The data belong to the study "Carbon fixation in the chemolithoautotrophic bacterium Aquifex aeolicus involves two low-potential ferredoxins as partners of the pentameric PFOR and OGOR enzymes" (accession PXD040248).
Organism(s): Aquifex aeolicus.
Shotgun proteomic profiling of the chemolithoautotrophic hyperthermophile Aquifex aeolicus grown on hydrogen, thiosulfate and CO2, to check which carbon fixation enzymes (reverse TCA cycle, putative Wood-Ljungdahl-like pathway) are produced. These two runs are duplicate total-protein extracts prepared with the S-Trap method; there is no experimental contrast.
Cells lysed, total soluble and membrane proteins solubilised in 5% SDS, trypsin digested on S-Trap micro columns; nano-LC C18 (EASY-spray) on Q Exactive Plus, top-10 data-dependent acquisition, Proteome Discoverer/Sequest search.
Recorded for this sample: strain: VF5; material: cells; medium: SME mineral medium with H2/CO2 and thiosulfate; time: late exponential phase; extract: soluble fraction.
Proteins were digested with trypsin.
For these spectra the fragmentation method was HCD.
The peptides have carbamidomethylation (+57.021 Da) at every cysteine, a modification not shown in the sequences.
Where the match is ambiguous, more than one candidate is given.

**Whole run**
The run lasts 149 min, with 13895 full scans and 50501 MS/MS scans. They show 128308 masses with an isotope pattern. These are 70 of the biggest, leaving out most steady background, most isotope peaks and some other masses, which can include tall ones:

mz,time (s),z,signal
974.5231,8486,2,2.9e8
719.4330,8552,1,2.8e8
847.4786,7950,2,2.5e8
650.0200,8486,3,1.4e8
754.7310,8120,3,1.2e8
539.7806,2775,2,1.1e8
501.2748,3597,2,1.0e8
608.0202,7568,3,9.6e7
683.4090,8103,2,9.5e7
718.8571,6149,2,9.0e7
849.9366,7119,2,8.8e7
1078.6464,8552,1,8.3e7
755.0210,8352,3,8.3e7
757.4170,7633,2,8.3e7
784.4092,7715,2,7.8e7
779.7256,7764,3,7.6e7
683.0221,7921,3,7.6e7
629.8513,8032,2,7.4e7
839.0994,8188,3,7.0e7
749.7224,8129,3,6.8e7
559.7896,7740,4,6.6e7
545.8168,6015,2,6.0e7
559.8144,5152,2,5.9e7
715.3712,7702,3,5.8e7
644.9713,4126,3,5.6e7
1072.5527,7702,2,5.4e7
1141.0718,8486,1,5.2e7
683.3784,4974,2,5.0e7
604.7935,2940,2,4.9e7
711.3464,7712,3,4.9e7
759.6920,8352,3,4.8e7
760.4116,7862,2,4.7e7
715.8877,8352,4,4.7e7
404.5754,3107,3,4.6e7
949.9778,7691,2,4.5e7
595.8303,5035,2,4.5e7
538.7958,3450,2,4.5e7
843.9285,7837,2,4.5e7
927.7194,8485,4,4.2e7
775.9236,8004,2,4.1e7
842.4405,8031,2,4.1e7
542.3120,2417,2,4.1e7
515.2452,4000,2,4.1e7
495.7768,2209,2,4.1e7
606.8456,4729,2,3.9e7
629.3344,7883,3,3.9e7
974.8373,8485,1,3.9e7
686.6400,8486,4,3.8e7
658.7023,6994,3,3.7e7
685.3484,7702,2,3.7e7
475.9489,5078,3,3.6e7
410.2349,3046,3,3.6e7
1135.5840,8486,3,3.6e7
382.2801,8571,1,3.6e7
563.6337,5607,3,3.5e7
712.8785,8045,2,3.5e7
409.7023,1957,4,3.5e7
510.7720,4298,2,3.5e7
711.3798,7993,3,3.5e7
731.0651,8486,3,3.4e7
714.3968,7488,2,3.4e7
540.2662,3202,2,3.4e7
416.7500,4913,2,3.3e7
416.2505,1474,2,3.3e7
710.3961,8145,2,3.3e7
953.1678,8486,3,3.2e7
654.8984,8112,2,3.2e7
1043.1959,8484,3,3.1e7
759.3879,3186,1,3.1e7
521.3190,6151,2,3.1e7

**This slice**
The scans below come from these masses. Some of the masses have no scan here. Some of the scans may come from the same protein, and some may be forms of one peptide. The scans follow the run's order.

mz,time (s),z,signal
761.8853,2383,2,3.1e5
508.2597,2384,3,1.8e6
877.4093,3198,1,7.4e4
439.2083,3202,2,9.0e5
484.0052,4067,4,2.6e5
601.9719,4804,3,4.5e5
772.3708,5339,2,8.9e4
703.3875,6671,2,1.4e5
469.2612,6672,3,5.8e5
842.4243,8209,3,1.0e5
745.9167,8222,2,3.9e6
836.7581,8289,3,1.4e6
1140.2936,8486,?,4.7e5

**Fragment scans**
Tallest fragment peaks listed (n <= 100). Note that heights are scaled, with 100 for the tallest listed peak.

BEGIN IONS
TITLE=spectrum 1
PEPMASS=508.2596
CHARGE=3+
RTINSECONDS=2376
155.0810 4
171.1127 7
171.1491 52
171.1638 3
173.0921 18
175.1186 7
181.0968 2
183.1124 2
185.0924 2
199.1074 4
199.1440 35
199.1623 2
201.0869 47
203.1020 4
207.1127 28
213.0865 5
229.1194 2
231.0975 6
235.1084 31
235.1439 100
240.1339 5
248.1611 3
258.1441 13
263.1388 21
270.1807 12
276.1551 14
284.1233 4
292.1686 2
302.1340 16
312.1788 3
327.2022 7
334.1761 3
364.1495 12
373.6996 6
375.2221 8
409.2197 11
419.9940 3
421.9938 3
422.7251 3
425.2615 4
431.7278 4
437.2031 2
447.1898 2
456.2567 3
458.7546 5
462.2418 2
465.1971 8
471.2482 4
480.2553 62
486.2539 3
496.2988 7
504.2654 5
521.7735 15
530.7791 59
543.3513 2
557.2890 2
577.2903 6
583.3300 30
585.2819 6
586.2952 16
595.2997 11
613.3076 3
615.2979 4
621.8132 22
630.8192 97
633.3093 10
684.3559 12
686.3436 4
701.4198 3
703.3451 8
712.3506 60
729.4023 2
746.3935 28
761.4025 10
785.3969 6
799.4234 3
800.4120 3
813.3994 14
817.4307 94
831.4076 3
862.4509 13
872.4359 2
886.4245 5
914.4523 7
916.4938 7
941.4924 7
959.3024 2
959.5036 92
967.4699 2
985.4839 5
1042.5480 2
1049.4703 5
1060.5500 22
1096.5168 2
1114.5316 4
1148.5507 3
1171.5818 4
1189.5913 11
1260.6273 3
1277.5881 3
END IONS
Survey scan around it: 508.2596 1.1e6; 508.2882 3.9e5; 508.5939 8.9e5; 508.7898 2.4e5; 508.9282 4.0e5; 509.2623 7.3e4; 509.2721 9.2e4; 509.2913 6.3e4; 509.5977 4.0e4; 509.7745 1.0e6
Matched peaks:
y2 +EK	276.1551
y3 +V	375.2221
y4 +E	504.2654
y5 +E	633.3093
y6 +K	761.4025
y7 +T	862.4509
y7²⁺	431.7278
y8 +P	959.5036
y8²⁺	480.2553
y9 +T	1060.5500
y9²⁺	530.7791
y10 +E	1189.5913
y10²⁺	595.2997
y11 +A	1260.6273
y11²⁺	630.8192
y12²⁺ +Y	712.3506
b2 +VY	263.1388
b3 +A	334.1761
b10	1148.5507
y2-H2O	258.1441
y4-H2O	486.2539
y5-H2O	615.2979
y7-H2O²⁺	422.7251
y8-H2O	941.4924
y8-H2O²⁺	471.2482
y9-H2O	1042.5480
y9-H2O²⁺	521.7735
y10-H2O	1171.5818
y10-H2O²⁺	586.2952
y11-H2O²⁺	621.8132
y12-H2O²⁺	703.3451
a2	235.1439
internal TP-CO	171.1127
internal AE-CO	173.0921
internal TP-H2O	181.0968
internal TP	199.1074
internal AE	201.0869
internal ET-CO	203.1020
internal YA-CO	207.1127
internal ET-H2O	213.0865
internal EV	229.1194
internal ET	231.0975
internal YA	235.1084
internal AET-H2O	284.1233
internal AET	302.1340
internal PTK	327.2022
internal YAE	364.1495
internal YAET	465.1971
internal PTKEEV	684.3559
Top hit: VYAETPTKEEVEK
Conf.: 99%
Source protein: Phosphoglucomutase/phosphomannomutase (pmu, O66791)

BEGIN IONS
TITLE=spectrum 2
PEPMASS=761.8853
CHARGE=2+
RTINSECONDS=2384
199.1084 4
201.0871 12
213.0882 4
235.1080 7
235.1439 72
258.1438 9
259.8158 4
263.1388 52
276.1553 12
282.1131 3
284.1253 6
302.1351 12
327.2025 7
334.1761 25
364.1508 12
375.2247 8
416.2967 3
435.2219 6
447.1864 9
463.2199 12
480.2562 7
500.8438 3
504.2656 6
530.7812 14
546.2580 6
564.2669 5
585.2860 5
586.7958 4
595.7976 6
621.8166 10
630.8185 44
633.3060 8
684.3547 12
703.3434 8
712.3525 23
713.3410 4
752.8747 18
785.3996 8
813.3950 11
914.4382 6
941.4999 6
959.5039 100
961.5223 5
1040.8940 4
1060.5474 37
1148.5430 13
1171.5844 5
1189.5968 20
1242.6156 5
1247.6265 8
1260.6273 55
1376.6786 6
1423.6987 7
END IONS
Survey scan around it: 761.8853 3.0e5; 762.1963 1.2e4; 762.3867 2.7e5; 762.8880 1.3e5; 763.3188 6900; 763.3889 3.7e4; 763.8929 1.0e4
The same neutral mass as scan 1, at another charge and at about the same time. Shared peaks include scan 1's y8, y8²⁺, y9, y9²⁺, y10, y11, y11²⁺ and y12²⁺.
Matched peaks:
y2 +EK	276.1553
y3 +V	375.2247
y4 +E	504.2656
y5 +E	633.3060
y8 +PTK	959.5039
y8²⁺	480.2562
y9 +T	1060.5474
y9²⁺	530.7812
y10 +E	1189.5968
y11 +A	1260.6273
y11²⁺	630.8185
y12 +Y	1423.6987
y12²⁺	712.3525
b2 +VY	263.1388
b3 +A	334.1761
b4 +E	463.2199
b5 +T	564.2669
b10	1148.5430
b11 +V	1247.6265
y2-H2O	258.1438
y8-H2O	941.4999
y10-H2O	1171.5844
y10-NH3²⁺	586.7958
y11-H2O	1242.6156
y11-H2O²⁺	621.8166
y12-H2O²⁺	703.3434
b5-H2O	546.2580
a2	235.1439
a4	435.2219
parent-H2O²⁺	752.8747
internal TP	199.1084
internal AE	201.0871
internal YA	235.1080
internal AET-H2O	284.1253
internal AET	302.1351
internal PTK	327.2025
internal YAE	364.1508
internal PTKEE	585.2860
internal PTKEEV	684.3547
Top hit: VYAETPTKEEVEK
Conf.: 99%
Source protein: Phosphoglucomutase/phosphomannomutase (pmu, O66791)

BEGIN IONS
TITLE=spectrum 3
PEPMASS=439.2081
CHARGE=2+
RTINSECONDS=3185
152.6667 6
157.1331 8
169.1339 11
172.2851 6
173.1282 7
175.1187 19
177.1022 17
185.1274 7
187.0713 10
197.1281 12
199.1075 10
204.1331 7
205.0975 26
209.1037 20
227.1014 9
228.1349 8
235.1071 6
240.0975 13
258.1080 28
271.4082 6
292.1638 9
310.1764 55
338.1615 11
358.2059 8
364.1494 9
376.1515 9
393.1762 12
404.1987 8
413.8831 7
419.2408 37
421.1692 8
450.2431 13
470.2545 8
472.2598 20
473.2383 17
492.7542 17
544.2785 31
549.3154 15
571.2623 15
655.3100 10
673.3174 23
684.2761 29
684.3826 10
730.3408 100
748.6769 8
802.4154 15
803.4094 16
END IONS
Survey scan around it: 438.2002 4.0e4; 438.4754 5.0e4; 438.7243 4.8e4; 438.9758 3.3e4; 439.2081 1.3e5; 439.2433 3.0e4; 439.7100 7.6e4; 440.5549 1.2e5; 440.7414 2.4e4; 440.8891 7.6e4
Matched peaks:
y2 +YK	310.1764
y3 +Y	473.2383
y4 +A	544.2785
y5 +E	673.3174
y6 +G	730.3408
b2 +FG	205.0975
y2-H2O	292.1638
y5-H2O	655.3100
a2	177.1022
internal GEA-H2O	240.0975
internal GEA	258.1080
internal EAY	364.1494
internal GEAY	421.1692
Top hit: FGEAYYK
Conf.: 99%
Source protein: Phosphoglucomutase/phosphomannomutase (pmu, O66791)

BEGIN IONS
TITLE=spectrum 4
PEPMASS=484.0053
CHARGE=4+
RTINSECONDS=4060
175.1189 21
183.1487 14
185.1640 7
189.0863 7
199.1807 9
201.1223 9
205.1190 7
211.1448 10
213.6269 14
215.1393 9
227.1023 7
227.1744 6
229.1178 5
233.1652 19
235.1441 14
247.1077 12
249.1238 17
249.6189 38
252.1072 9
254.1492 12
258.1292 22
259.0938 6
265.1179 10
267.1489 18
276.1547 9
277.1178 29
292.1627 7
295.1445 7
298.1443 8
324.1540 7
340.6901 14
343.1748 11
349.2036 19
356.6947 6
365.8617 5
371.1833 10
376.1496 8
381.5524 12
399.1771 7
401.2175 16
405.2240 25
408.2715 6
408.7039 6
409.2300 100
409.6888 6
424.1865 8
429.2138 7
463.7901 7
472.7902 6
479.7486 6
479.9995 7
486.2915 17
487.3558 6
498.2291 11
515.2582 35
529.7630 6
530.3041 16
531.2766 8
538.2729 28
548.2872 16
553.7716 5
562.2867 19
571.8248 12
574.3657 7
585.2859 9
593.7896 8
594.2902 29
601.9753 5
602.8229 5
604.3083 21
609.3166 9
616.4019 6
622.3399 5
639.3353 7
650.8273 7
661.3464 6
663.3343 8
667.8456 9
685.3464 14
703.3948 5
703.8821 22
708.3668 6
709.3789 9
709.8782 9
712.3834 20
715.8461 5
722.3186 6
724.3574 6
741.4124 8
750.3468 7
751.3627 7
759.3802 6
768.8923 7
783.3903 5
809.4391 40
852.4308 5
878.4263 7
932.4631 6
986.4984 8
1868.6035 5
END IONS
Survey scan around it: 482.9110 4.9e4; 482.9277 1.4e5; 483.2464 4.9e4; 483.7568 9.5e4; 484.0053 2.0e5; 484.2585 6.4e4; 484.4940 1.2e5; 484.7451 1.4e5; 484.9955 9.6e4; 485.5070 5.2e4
Matched peaks:
y2 +EK	276.1547
y4 +PI	486.2915
y6 +PE	712.3834
y6²⁺	356.6947
y7 +P	809.4391
y7²⁺	405.2240
y11²⁺	604.3083
y13²⁺ +PL	709.3789
y16³⁺ +DRD	601.9753
b4	515.2582
b4²⁺	258.1292
b9	986.4984
b10²⁺ +H	562.2867
b2-NH3	227.1023
b4-NH3	498.2291
b4-H2O²⁺	249.1238
b4-NH3²⁺	249.6189
b5-H2O	594.2902
b5-NH3²⁺	298.1443
b6-NH3	708.3668
b10-NH3²⁺	553.7716
b12-NH3²⁺	650.8273
internal GGH	252.1072
internal PPE	324.1540
internal FGGH	399.1771
internal PLFGGH	609.3166
internal PPEPIE	663.3343
y13²⁺ M+1	709.8782
Top hit: KDRDPLFGGHPPEPIEK at M+1
Conf.: 99%
Source protein: Phosphoglucomutase/phosphomannomutase (pmu, O66791)

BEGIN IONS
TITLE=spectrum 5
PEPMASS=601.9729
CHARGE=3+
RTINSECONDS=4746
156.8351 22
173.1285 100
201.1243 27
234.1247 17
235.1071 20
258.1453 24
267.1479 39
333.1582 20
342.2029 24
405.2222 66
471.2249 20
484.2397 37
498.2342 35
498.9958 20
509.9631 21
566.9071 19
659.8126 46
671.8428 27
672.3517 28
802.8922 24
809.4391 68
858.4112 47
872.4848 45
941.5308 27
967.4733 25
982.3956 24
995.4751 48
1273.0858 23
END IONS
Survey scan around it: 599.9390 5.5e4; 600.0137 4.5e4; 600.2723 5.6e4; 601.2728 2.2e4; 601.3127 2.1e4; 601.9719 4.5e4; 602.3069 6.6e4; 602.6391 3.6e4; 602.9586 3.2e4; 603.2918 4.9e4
Matched peaks:
y7	809.4391
y7²⁺	405.2222
b8	858.4112
b9 +H	995.4751
b9²⁺	498.2342
b12²⁺ +PPE	659.8126
y2-H2O	258.1453
a9	967.4733
Top hit: DRDPLFGGHPPEPIEK
Conf.: 60%
Source protein: Phosphoglucomutase/phosphomannomutase (pmu, O66791), if the peptide is right

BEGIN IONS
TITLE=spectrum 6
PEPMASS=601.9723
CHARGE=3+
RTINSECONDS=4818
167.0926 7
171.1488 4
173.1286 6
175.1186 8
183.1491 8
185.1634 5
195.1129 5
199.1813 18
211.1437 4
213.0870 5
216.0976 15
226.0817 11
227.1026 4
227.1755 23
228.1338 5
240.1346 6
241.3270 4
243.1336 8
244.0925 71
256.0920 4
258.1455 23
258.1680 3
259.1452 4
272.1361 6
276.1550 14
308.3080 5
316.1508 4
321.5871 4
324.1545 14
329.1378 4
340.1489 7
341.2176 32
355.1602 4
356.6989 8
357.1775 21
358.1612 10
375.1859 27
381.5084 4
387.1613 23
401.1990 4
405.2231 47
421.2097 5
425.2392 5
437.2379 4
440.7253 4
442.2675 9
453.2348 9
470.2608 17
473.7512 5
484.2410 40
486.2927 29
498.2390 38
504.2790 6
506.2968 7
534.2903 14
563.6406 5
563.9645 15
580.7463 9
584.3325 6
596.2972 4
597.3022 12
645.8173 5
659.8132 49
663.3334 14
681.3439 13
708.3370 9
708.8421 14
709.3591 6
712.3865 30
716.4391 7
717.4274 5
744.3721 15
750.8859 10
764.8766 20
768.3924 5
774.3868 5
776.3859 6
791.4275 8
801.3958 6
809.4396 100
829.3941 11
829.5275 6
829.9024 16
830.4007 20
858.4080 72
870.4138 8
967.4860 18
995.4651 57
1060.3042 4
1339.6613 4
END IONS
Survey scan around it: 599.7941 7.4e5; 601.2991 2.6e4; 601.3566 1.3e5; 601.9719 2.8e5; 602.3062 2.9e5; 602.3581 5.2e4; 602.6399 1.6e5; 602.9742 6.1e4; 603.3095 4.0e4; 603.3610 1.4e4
Matched peaks:
y2 +EK	276.1550
y4 +PI	486.2927
y6 +PE	712.3865
y6²⁺	356.6989
y7 +P	809.4396
y7²⁺	405.2231
y8²⁺ +H	473.7512
b2 +DR	272.1361
b3 +D	387.1613
b5 +PL	597.3022
b6 +F	744.3721
b7 +G	801.3958
b7²⁺	401.1990
b8 +G	858.4080
b9 +H	995.4651
b9²⁺	498.2390
b12²⁺ +PPE	659.8132
b13²⁺ +P	708.3370
b14²⁺ +I	764.8766
b15²⁺ +E	829.3941
y2-H2O	258.1455
y7-H2O	791.4275
parent-NH3³⁺	596.2972
internal PL-CO	183.1491
internal PP	195.1129
internal PL	211.1437
internal DP	213.0870
internal PE	227.1026
internal IE	243.1336
internal PPE	324.1545
internal PPEP	421.2097
internal PEPI	437.2379
internal PPEPI	534.2903
internal PPEPIE	663.3334
b13²⁺ M+1	708.8421
b15²⁺ M+1	829.9024
b15²⁺ M+2	830.4007
Top hit: DRDPLFGGHPPEPIEK
Conf.: 99%
Source protein: Phosphoglucomutase/phosphomannomutase (pmu, O66791)

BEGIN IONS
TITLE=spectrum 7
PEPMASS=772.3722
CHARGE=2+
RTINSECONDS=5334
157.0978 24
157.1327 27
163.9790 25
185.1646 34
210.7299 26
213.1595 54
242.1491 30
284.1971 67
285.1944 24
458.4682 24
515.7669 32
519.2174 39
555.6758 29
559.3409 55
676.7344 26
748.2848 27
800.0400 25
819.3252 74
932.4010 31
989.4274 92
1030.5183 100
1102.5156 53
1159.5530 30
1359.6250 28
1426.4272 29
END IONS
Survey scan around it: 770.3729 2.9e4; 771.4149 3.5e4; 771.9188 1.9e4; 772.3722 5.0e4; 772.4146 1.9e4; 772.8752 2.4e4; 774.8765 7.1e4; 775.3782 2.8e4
Matched peaks:
y5	519.2174
y7 +ND	748.2848
y8 +A	819.3252
y9 +I	932.4010
y10 +G	989.4274
y11 +L	1102.5156
y14 +GAE	1359.6250
b3 +ALG	242.1491
a2	157.1327
internal LGI	284.1971
Top hit: ALGAELGIANDGDGDR
Conf.: 99%
Source protein: Phosphoglucomutase/phosphomannomutase (pmu, O66791)

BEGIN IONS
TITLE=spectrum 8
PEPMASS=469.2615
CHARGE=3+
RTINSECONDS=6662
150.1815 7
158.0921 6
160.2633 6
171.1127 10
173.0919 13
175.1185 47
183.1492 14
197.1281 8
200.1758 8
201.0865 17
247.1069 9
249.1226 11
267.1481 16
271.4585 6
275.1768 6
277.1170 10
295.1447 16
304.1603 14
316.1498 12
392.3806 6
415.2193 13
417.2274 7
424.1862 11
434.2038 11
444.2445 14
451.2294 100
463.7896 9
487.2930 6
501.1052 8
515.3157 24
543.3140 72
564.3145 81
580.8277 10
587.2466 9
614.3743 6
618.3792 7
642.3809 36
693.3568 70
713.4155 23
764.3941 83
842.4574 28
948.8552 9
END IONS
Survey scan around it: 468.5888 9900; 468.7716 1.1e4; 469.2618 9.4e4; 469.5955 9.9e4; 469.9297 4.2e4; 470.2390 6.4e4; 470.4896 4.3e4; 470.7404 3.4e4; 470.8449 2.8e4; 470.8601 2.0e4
Matched peaks:
y1 +R	175.1185
y2 +E	304.1603
y3 +F	451.2294
y4 +I	564.3145
y5 +E	693.3568
y6 +A	764.3941
b4	444.2445
b5 +V	543.3140
b6 +V	642.3809
b7 +A	713.4155
b8 +E	842.4574
y1-NH3	158.0921
y3-NH3	434.2038
a2	200.1758
a5	515.3157
internal VA	171.1127
internal AE-CO	173.0919
internal AE	201.0865
internal FE-CO	249.1226
internal FE	277.1170
internal VSE	316.1498
internal VSEV	415.2193
Top hit: KVSEVVAEIFER
Conf.: 99%
Source protein: Phosphoglucomutase/phosphomannomutase (pmu, O66791)

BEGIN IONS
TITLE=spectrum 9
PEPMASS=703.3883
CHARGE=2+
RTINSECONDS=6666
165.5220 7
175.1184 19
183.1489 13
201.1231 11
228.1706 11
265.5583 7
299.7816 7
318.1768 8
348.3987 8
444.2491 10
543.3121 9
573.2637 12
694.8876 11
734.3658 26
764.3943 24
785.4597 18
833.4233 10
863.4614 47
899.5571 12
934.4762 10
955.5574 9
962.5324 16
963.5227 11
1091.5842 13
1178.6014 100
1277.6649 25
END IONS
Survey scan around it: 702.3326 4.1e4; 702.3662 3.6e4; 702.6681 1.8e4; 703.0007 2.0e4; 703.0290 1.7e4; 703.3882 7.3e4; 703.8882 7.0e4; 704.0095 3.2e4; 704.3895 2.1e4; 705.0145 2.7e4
The same neutral mass as scan 8, in a different charge state and at about the same time. The peaks in common include that scan's b4, b5, y1 and y6.
Matched peaks:
y1 +R	175.1184
y6	764.3943
y7 +V	863.4614
y8 +V	962.5324
y9 +E	1091.5842
y10 +S	1178.6014
y11 +V	1277.6649
b2 +KV	228.1706
b4 +SE	444.2491
b5 +V	543.3121
b9	955.5574
parent-NH3²⁺	694.8876
Top hit: KVSEVVAEIFER
Conf.: 99%
Source protein: Phosphoglucomutase/phosphomannomutase (pmu, O66791)

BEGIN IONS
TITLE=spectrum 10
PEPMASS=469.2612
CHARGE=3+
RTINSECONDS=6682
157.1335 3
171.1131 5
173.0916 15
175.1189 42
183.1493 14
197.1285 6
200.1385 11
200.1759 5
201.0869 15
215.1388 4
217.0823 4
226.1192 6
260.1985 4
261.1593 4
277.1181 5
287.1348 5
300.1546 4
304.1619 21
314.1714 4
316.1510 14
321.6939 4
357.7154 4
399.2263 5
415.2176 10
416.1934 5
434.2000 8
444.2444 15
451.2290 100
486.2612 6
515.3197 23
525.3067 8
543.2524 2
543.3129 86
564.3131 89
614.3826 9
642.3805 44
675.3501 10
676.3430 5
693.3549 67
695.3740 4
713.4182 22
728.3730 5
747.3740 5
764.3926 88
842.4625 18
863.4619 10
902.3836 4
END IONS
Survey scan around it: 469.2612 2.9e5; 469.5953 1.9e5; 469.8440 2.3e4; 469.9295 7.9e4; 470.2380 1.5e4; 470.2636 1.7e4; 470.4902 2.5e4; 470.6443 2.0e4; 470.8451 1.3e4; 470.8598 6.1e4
Same neutral mass as scan 9, at another charge and at about the same time. Recurring here: scan 9's b4, b5, y1, y6 and y7.
Matched peaks:
y1 +R	175.1189
y2 +E	304.1619
y3 +F	451.2290
y3²⁺	226.1192
y4 +I	564.3131
y5 +E	693.3549
y6 +A	764.3926
y7 +V	863.4619
b4	444.2444
b5 +V	543.3129
b6 +V	642.3805
b6²⁺	321.6939
b7 +A	713.4182
b8 +E	842.4625
y2-NH3	287.1348
y3-NH3	434.2000
y5-H2O	675.3501
b5-H2O	525.3067
a2	200.1759
a5	515.3197
a6	614.3826
internal VA	171.1131
internal AE-CO	173.0916
internal AE	201.0869
internal SE	217.0823
internal IF	261.1593
internal FE	277.1181
internal VAE	300.1546
internal AEI	314.1714
internal VSE	316.1510
internal EVVA	399.2263
internal VSEV	415.2176
Top hit: KVSEVVAEIFER
Conf.: 99%
Source protein: Phosphoglucomutase/phosphomannomutase (pmu, O66791)

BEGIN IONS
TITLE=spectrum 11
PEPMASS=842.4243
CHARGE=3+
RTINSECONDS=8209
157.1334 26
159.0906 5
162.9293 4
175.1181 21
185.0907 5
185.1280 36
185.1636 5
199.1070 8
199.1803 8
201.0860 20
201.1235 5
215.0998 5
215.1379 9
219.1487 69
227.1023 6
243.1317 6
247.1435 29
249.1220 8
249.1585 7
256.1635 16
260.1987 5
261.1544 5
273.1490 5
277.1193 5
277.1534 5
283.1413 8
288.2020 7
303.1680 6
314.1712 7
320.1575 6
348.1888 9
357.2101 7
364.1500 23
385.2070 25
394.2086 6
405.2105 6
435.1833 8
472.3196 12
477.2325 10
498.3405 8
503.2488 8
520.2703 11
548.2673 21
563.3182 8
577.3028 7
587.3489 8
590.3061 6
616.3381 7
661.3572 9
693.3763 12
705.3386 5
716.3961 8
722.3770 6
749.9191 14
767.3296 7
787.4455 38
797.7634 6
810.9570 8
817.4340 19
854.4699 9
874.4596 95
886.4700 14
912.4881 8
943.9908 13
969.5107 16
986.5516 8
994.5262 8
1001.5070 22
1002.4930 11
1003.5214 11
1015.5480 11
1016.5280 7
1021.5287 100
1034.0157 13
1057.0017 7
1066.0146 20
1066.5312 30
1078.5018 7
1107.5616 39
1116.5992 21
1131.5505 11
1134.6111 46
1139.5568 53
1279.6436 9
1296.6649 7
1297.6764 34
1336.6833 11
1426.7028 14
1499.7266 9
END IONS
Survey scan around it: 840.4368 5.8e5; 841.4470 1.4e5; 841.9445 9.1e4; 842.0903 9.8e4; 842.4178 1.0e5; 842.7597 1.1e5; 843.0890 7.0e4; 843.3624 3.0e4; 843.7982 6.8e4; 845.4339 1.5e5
Matched peaks:
y1 +R	175.1181
y2 +I	288.2020
y4 +PL	498.3405
y10²⁺	563.3182
y12²⁺ +LM[Oxidation]	693.3763
y13²⁺ +L	749.9191
y15²⁺ +SW	886.4700
y16²⁺ +D	943.9908
y17²⁺ +D	1001.5070
y18²⁺ +E	1066.0146
y19²⁺ +F	1139.5568
b2 +FV	247.1435
b3 +F	394.2086
y8-H2O	854.4699
y18-H2O²⁺	1057.0017
y19-CH4SO²⁺	1107.5616
a2	219.1487
Imm-W	159.0906
Top hit: FVFEDDSWLLM[Oxidation]RPSGTEPLIR at M+1
Conf.: 99%
Source protein: Phosphoglucomutase/phosphomannomutase (pmu, O66791)

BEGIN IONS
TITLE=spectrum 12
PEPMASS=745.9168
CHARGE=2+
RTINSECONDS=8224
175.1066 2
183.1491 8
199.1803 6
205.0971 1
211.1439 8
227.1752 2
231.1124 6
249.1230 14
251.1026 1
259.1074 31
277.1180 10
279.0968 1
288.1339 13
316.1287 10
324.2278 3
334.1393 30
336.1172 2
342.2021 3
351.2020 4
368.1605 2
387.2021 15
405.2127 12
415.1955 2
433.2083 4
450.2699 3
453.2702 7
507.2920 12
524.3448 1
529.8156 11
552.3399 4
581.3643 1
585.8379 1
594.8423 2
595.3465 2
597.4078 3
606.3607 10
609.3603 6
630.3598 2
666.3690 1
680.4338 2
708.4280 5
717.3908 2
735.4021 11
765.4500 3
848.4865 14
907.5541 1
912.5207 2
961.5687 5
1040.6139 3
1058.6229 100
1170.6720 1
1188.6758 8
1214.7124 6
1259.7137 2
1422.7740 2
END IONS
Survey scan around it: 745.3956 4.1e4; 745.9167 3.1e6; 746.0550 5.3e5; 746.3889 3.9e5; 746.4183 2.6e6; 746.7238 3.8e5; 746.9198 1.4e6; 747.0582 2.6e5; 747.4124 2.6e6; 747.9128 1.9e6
Matched peaks:
y3 +GFK	351.2020
y4 +V	450.2699
y5 +G	507.2920
y6 +V	606.3607
y7 +E	735.4021
y8 +I	848.4865
y9 +L	961.5687
y10 +P	1058.6229
y10²⁺	529.8156
y12 +GV	1214.7124
b2 +EF	277.1180
b3 +G	334.1393
b4 +V	433.2083
y7-H2O	717.3908
y10-H2O	1040.6139
b2-H2O	259.1074
b3-H2O	316.1287
b4-H2O	415.1955
a2	249.1230
a4	405.2127
internal PL-CO	183.1491
internal LI-CO	199.1803
internal FG	205.0971
internal PL	211.1439
internal LI	227.1752
internal PLI	324.2278
internal IEV	342.2021
internal PLIE	453.2702
internal PLIEV	552.3399
internal PLIEVG	609.3603
Top hit: EFGVPLIEVGVGFK
Conf.: 99%
Source protein: Phosphoglucomutase/phosphomannomutase (pmu, O66791)

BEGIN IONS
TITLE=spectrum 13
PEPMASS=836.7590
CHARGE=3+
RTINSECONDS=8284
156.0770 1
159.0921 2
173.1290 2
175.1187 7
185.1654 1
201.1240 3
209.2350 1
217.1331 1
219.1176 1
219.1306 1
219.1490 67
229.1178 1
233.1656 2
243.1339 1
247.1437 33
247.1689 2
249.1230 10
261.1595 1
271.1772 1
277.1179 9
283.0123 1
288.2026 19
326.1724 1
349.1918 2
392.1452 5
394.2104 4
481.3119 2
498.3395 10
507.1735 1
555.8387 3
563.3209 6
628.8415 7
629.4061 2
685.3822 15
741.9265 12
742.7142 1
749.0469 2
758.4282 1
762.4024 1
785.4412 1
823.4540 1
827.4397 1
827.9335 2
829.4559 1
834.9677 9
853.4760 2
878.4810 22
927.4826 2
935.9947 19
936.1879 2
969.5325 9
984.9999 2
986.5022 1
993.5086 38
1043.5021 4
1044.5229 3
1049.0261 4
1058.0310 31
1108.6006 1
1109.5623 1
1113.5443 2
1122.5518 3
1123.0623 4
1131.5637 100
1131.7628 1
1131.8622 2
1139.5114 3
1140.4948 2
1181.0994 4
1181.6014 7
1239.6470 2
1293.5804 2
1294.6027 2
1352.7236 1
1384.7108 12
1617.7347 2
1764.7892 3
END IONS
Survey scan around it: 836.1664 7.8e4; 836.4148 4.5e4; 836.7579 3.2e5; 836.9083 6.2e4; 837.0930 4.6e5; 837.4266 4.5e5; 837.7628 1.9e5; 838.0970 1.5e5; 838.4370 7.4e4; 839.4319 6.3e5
Matched peaks:
y1 +R	175.1187
y2 +I	288.2026
y4 +PL	498.3395
y9	969.5325
y10²⁺ +R	563.3209
y11²⁺ +M	628.8415
y12²⁺ +L	685.3822
y13²⁺ +L	741.9265
y14²⁺ +W	834.9677
y15²⁺ +S	878.4810
y16²⁺ +D	935.9947
y17²⁺ +D	993.5086
y18²⁺ +E	1058.0310
y19²⁺ +F	1131.5637
y20²⁺ +V	1181.0994
b2 +FV	247.1437
b3 +F	394.2104
b9	1139.5114
y2-NH3	271.1772
y4-NH3	481.3119
y10-NH3	1108.6006
y11-NH3	1239.6470
y12-NH3	1352.7236
y16-NH3²⁺	927.4826
y17-NH3²⁺	984.9999
y18-H2O²⁺	1049.0261
y19-H2O²⁺	1122.5518
a2	219.1490
internal FE-CO	249.1230
internal FE	277.1179
internal FED	392.1452
internal FEDD	507.1735
Imm-W	159.0921
y19-H2O²⁺ M+1	1123.0623
y20²⁺ M+1	1181.6014
Top hit: FVFEDDSWLLMRPSGTEPLIR
Conf.: 99%
Source protein: Phosphoglucomutase/phosphomannomutase (pmu, O66791)

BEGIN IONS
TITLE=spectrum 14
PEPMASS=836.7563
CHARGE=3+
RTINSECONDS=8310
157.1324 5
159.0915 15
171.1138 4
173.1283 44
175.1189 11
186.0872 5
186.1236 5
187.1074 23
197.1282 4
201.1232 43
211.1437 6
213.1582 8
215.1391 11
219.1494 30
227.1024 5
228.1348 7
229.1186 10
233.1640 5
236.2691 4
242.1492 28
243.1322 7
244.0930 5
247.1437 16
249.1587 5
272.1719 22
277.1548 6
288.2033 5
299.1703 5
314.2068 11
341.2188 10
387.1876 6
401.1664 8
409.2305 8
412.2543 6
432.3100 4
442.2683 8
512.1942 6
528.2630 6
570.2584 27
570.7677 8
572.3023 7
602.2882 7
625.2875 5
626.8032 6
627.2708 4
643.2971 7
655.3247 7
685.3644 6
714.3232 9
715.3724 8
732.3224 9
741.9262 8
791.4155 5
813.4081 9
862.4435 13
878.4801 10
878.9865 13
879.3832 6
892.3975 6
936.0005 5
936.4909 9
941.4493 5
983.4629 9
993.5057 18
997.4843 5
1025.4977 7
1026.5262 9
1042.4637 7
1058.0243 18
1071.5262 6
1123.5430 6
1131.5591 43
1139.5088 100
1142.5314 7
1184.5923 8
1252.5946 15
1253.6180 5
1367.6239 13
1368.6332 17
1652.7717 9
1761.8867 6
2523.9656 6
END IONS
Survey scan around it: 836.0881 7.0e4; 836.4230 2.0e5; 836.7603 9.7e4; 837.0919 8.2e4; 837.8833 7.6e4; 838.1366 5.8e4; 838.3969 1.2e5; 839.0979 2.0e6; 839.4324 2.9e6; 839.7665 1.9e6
Same precursor as scan 13 and at about the same time. The peaks in common include that scan's y1, y2, y13²⁺, y15²⁺, y16²⁺, y17²⁺, y18²⁺ and y19²⁺.
Matched peaks:
y1 +R	175.1189
y2 +I	288.2033
y13²⁺	741.9262
y15²⁺ +SW	878.4801
y16²⁺ +D	936.0005
y17²⁺ +D	993.5057
y18²⁺ +E	1058.0243
y19²⁺ +F	1131.5591
b2 +FV	247.1437
b9	1139.5088
b10 +L	1252.5946
b16²⁺	941.4493
a2	219.1494
Imm-W	159.0915
y15²⁺ M+1	878.9865
Top hit: FVFEDDSWLLMRPSGTEPLIR
Conf.: 99%
Source protein: Phosphoglucomutase/phosphomannomutase (pmu, O66791)

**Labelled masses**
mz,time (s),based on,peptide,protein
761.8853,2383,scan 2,VYAETPTKEEVEK,pmu
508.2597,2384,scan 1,VYAETPTKEEVEK,pmu
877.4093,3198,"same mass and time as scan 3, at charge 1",FGEAYYK,pmu
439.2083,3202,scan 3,FGEAYYK,pmu
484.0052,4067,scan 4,KDRDPLFGGHPPEPIEK at M+1,pmu
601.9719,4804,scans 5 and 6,DRDPLFGGHPPEPIEK,pmu
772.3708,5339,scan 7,ALGAELGIANDGDGDR,pmu
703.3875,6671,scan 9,KVSEVVAEIFER,pmu
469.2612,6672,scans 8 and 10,KVSEVVAEIFER,pmu
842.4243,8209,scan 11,FVFEDDSWLLM[Oxidation]RPSGTEPLIR at M+1,pmu
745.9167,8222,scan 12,EFGVPLIEVGVGFK,pmu
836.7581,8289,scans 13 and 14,FVFEDDSWLLMRPSGTEPLIR,pmu
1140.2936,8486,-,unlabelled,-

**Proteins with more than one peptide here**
- Scans 1, 2, 3, 4, 6, 7, 8, 9, 10, 11, 12, 13 and 14: 8 peptides of Phosphoglucomutase/phosphomannomutase (pmu, O66791). These scans cover residues 242-258, 269-284, 334-347, 397-415 and 456-489 of its 499 residues. Scan 5 may belong here too.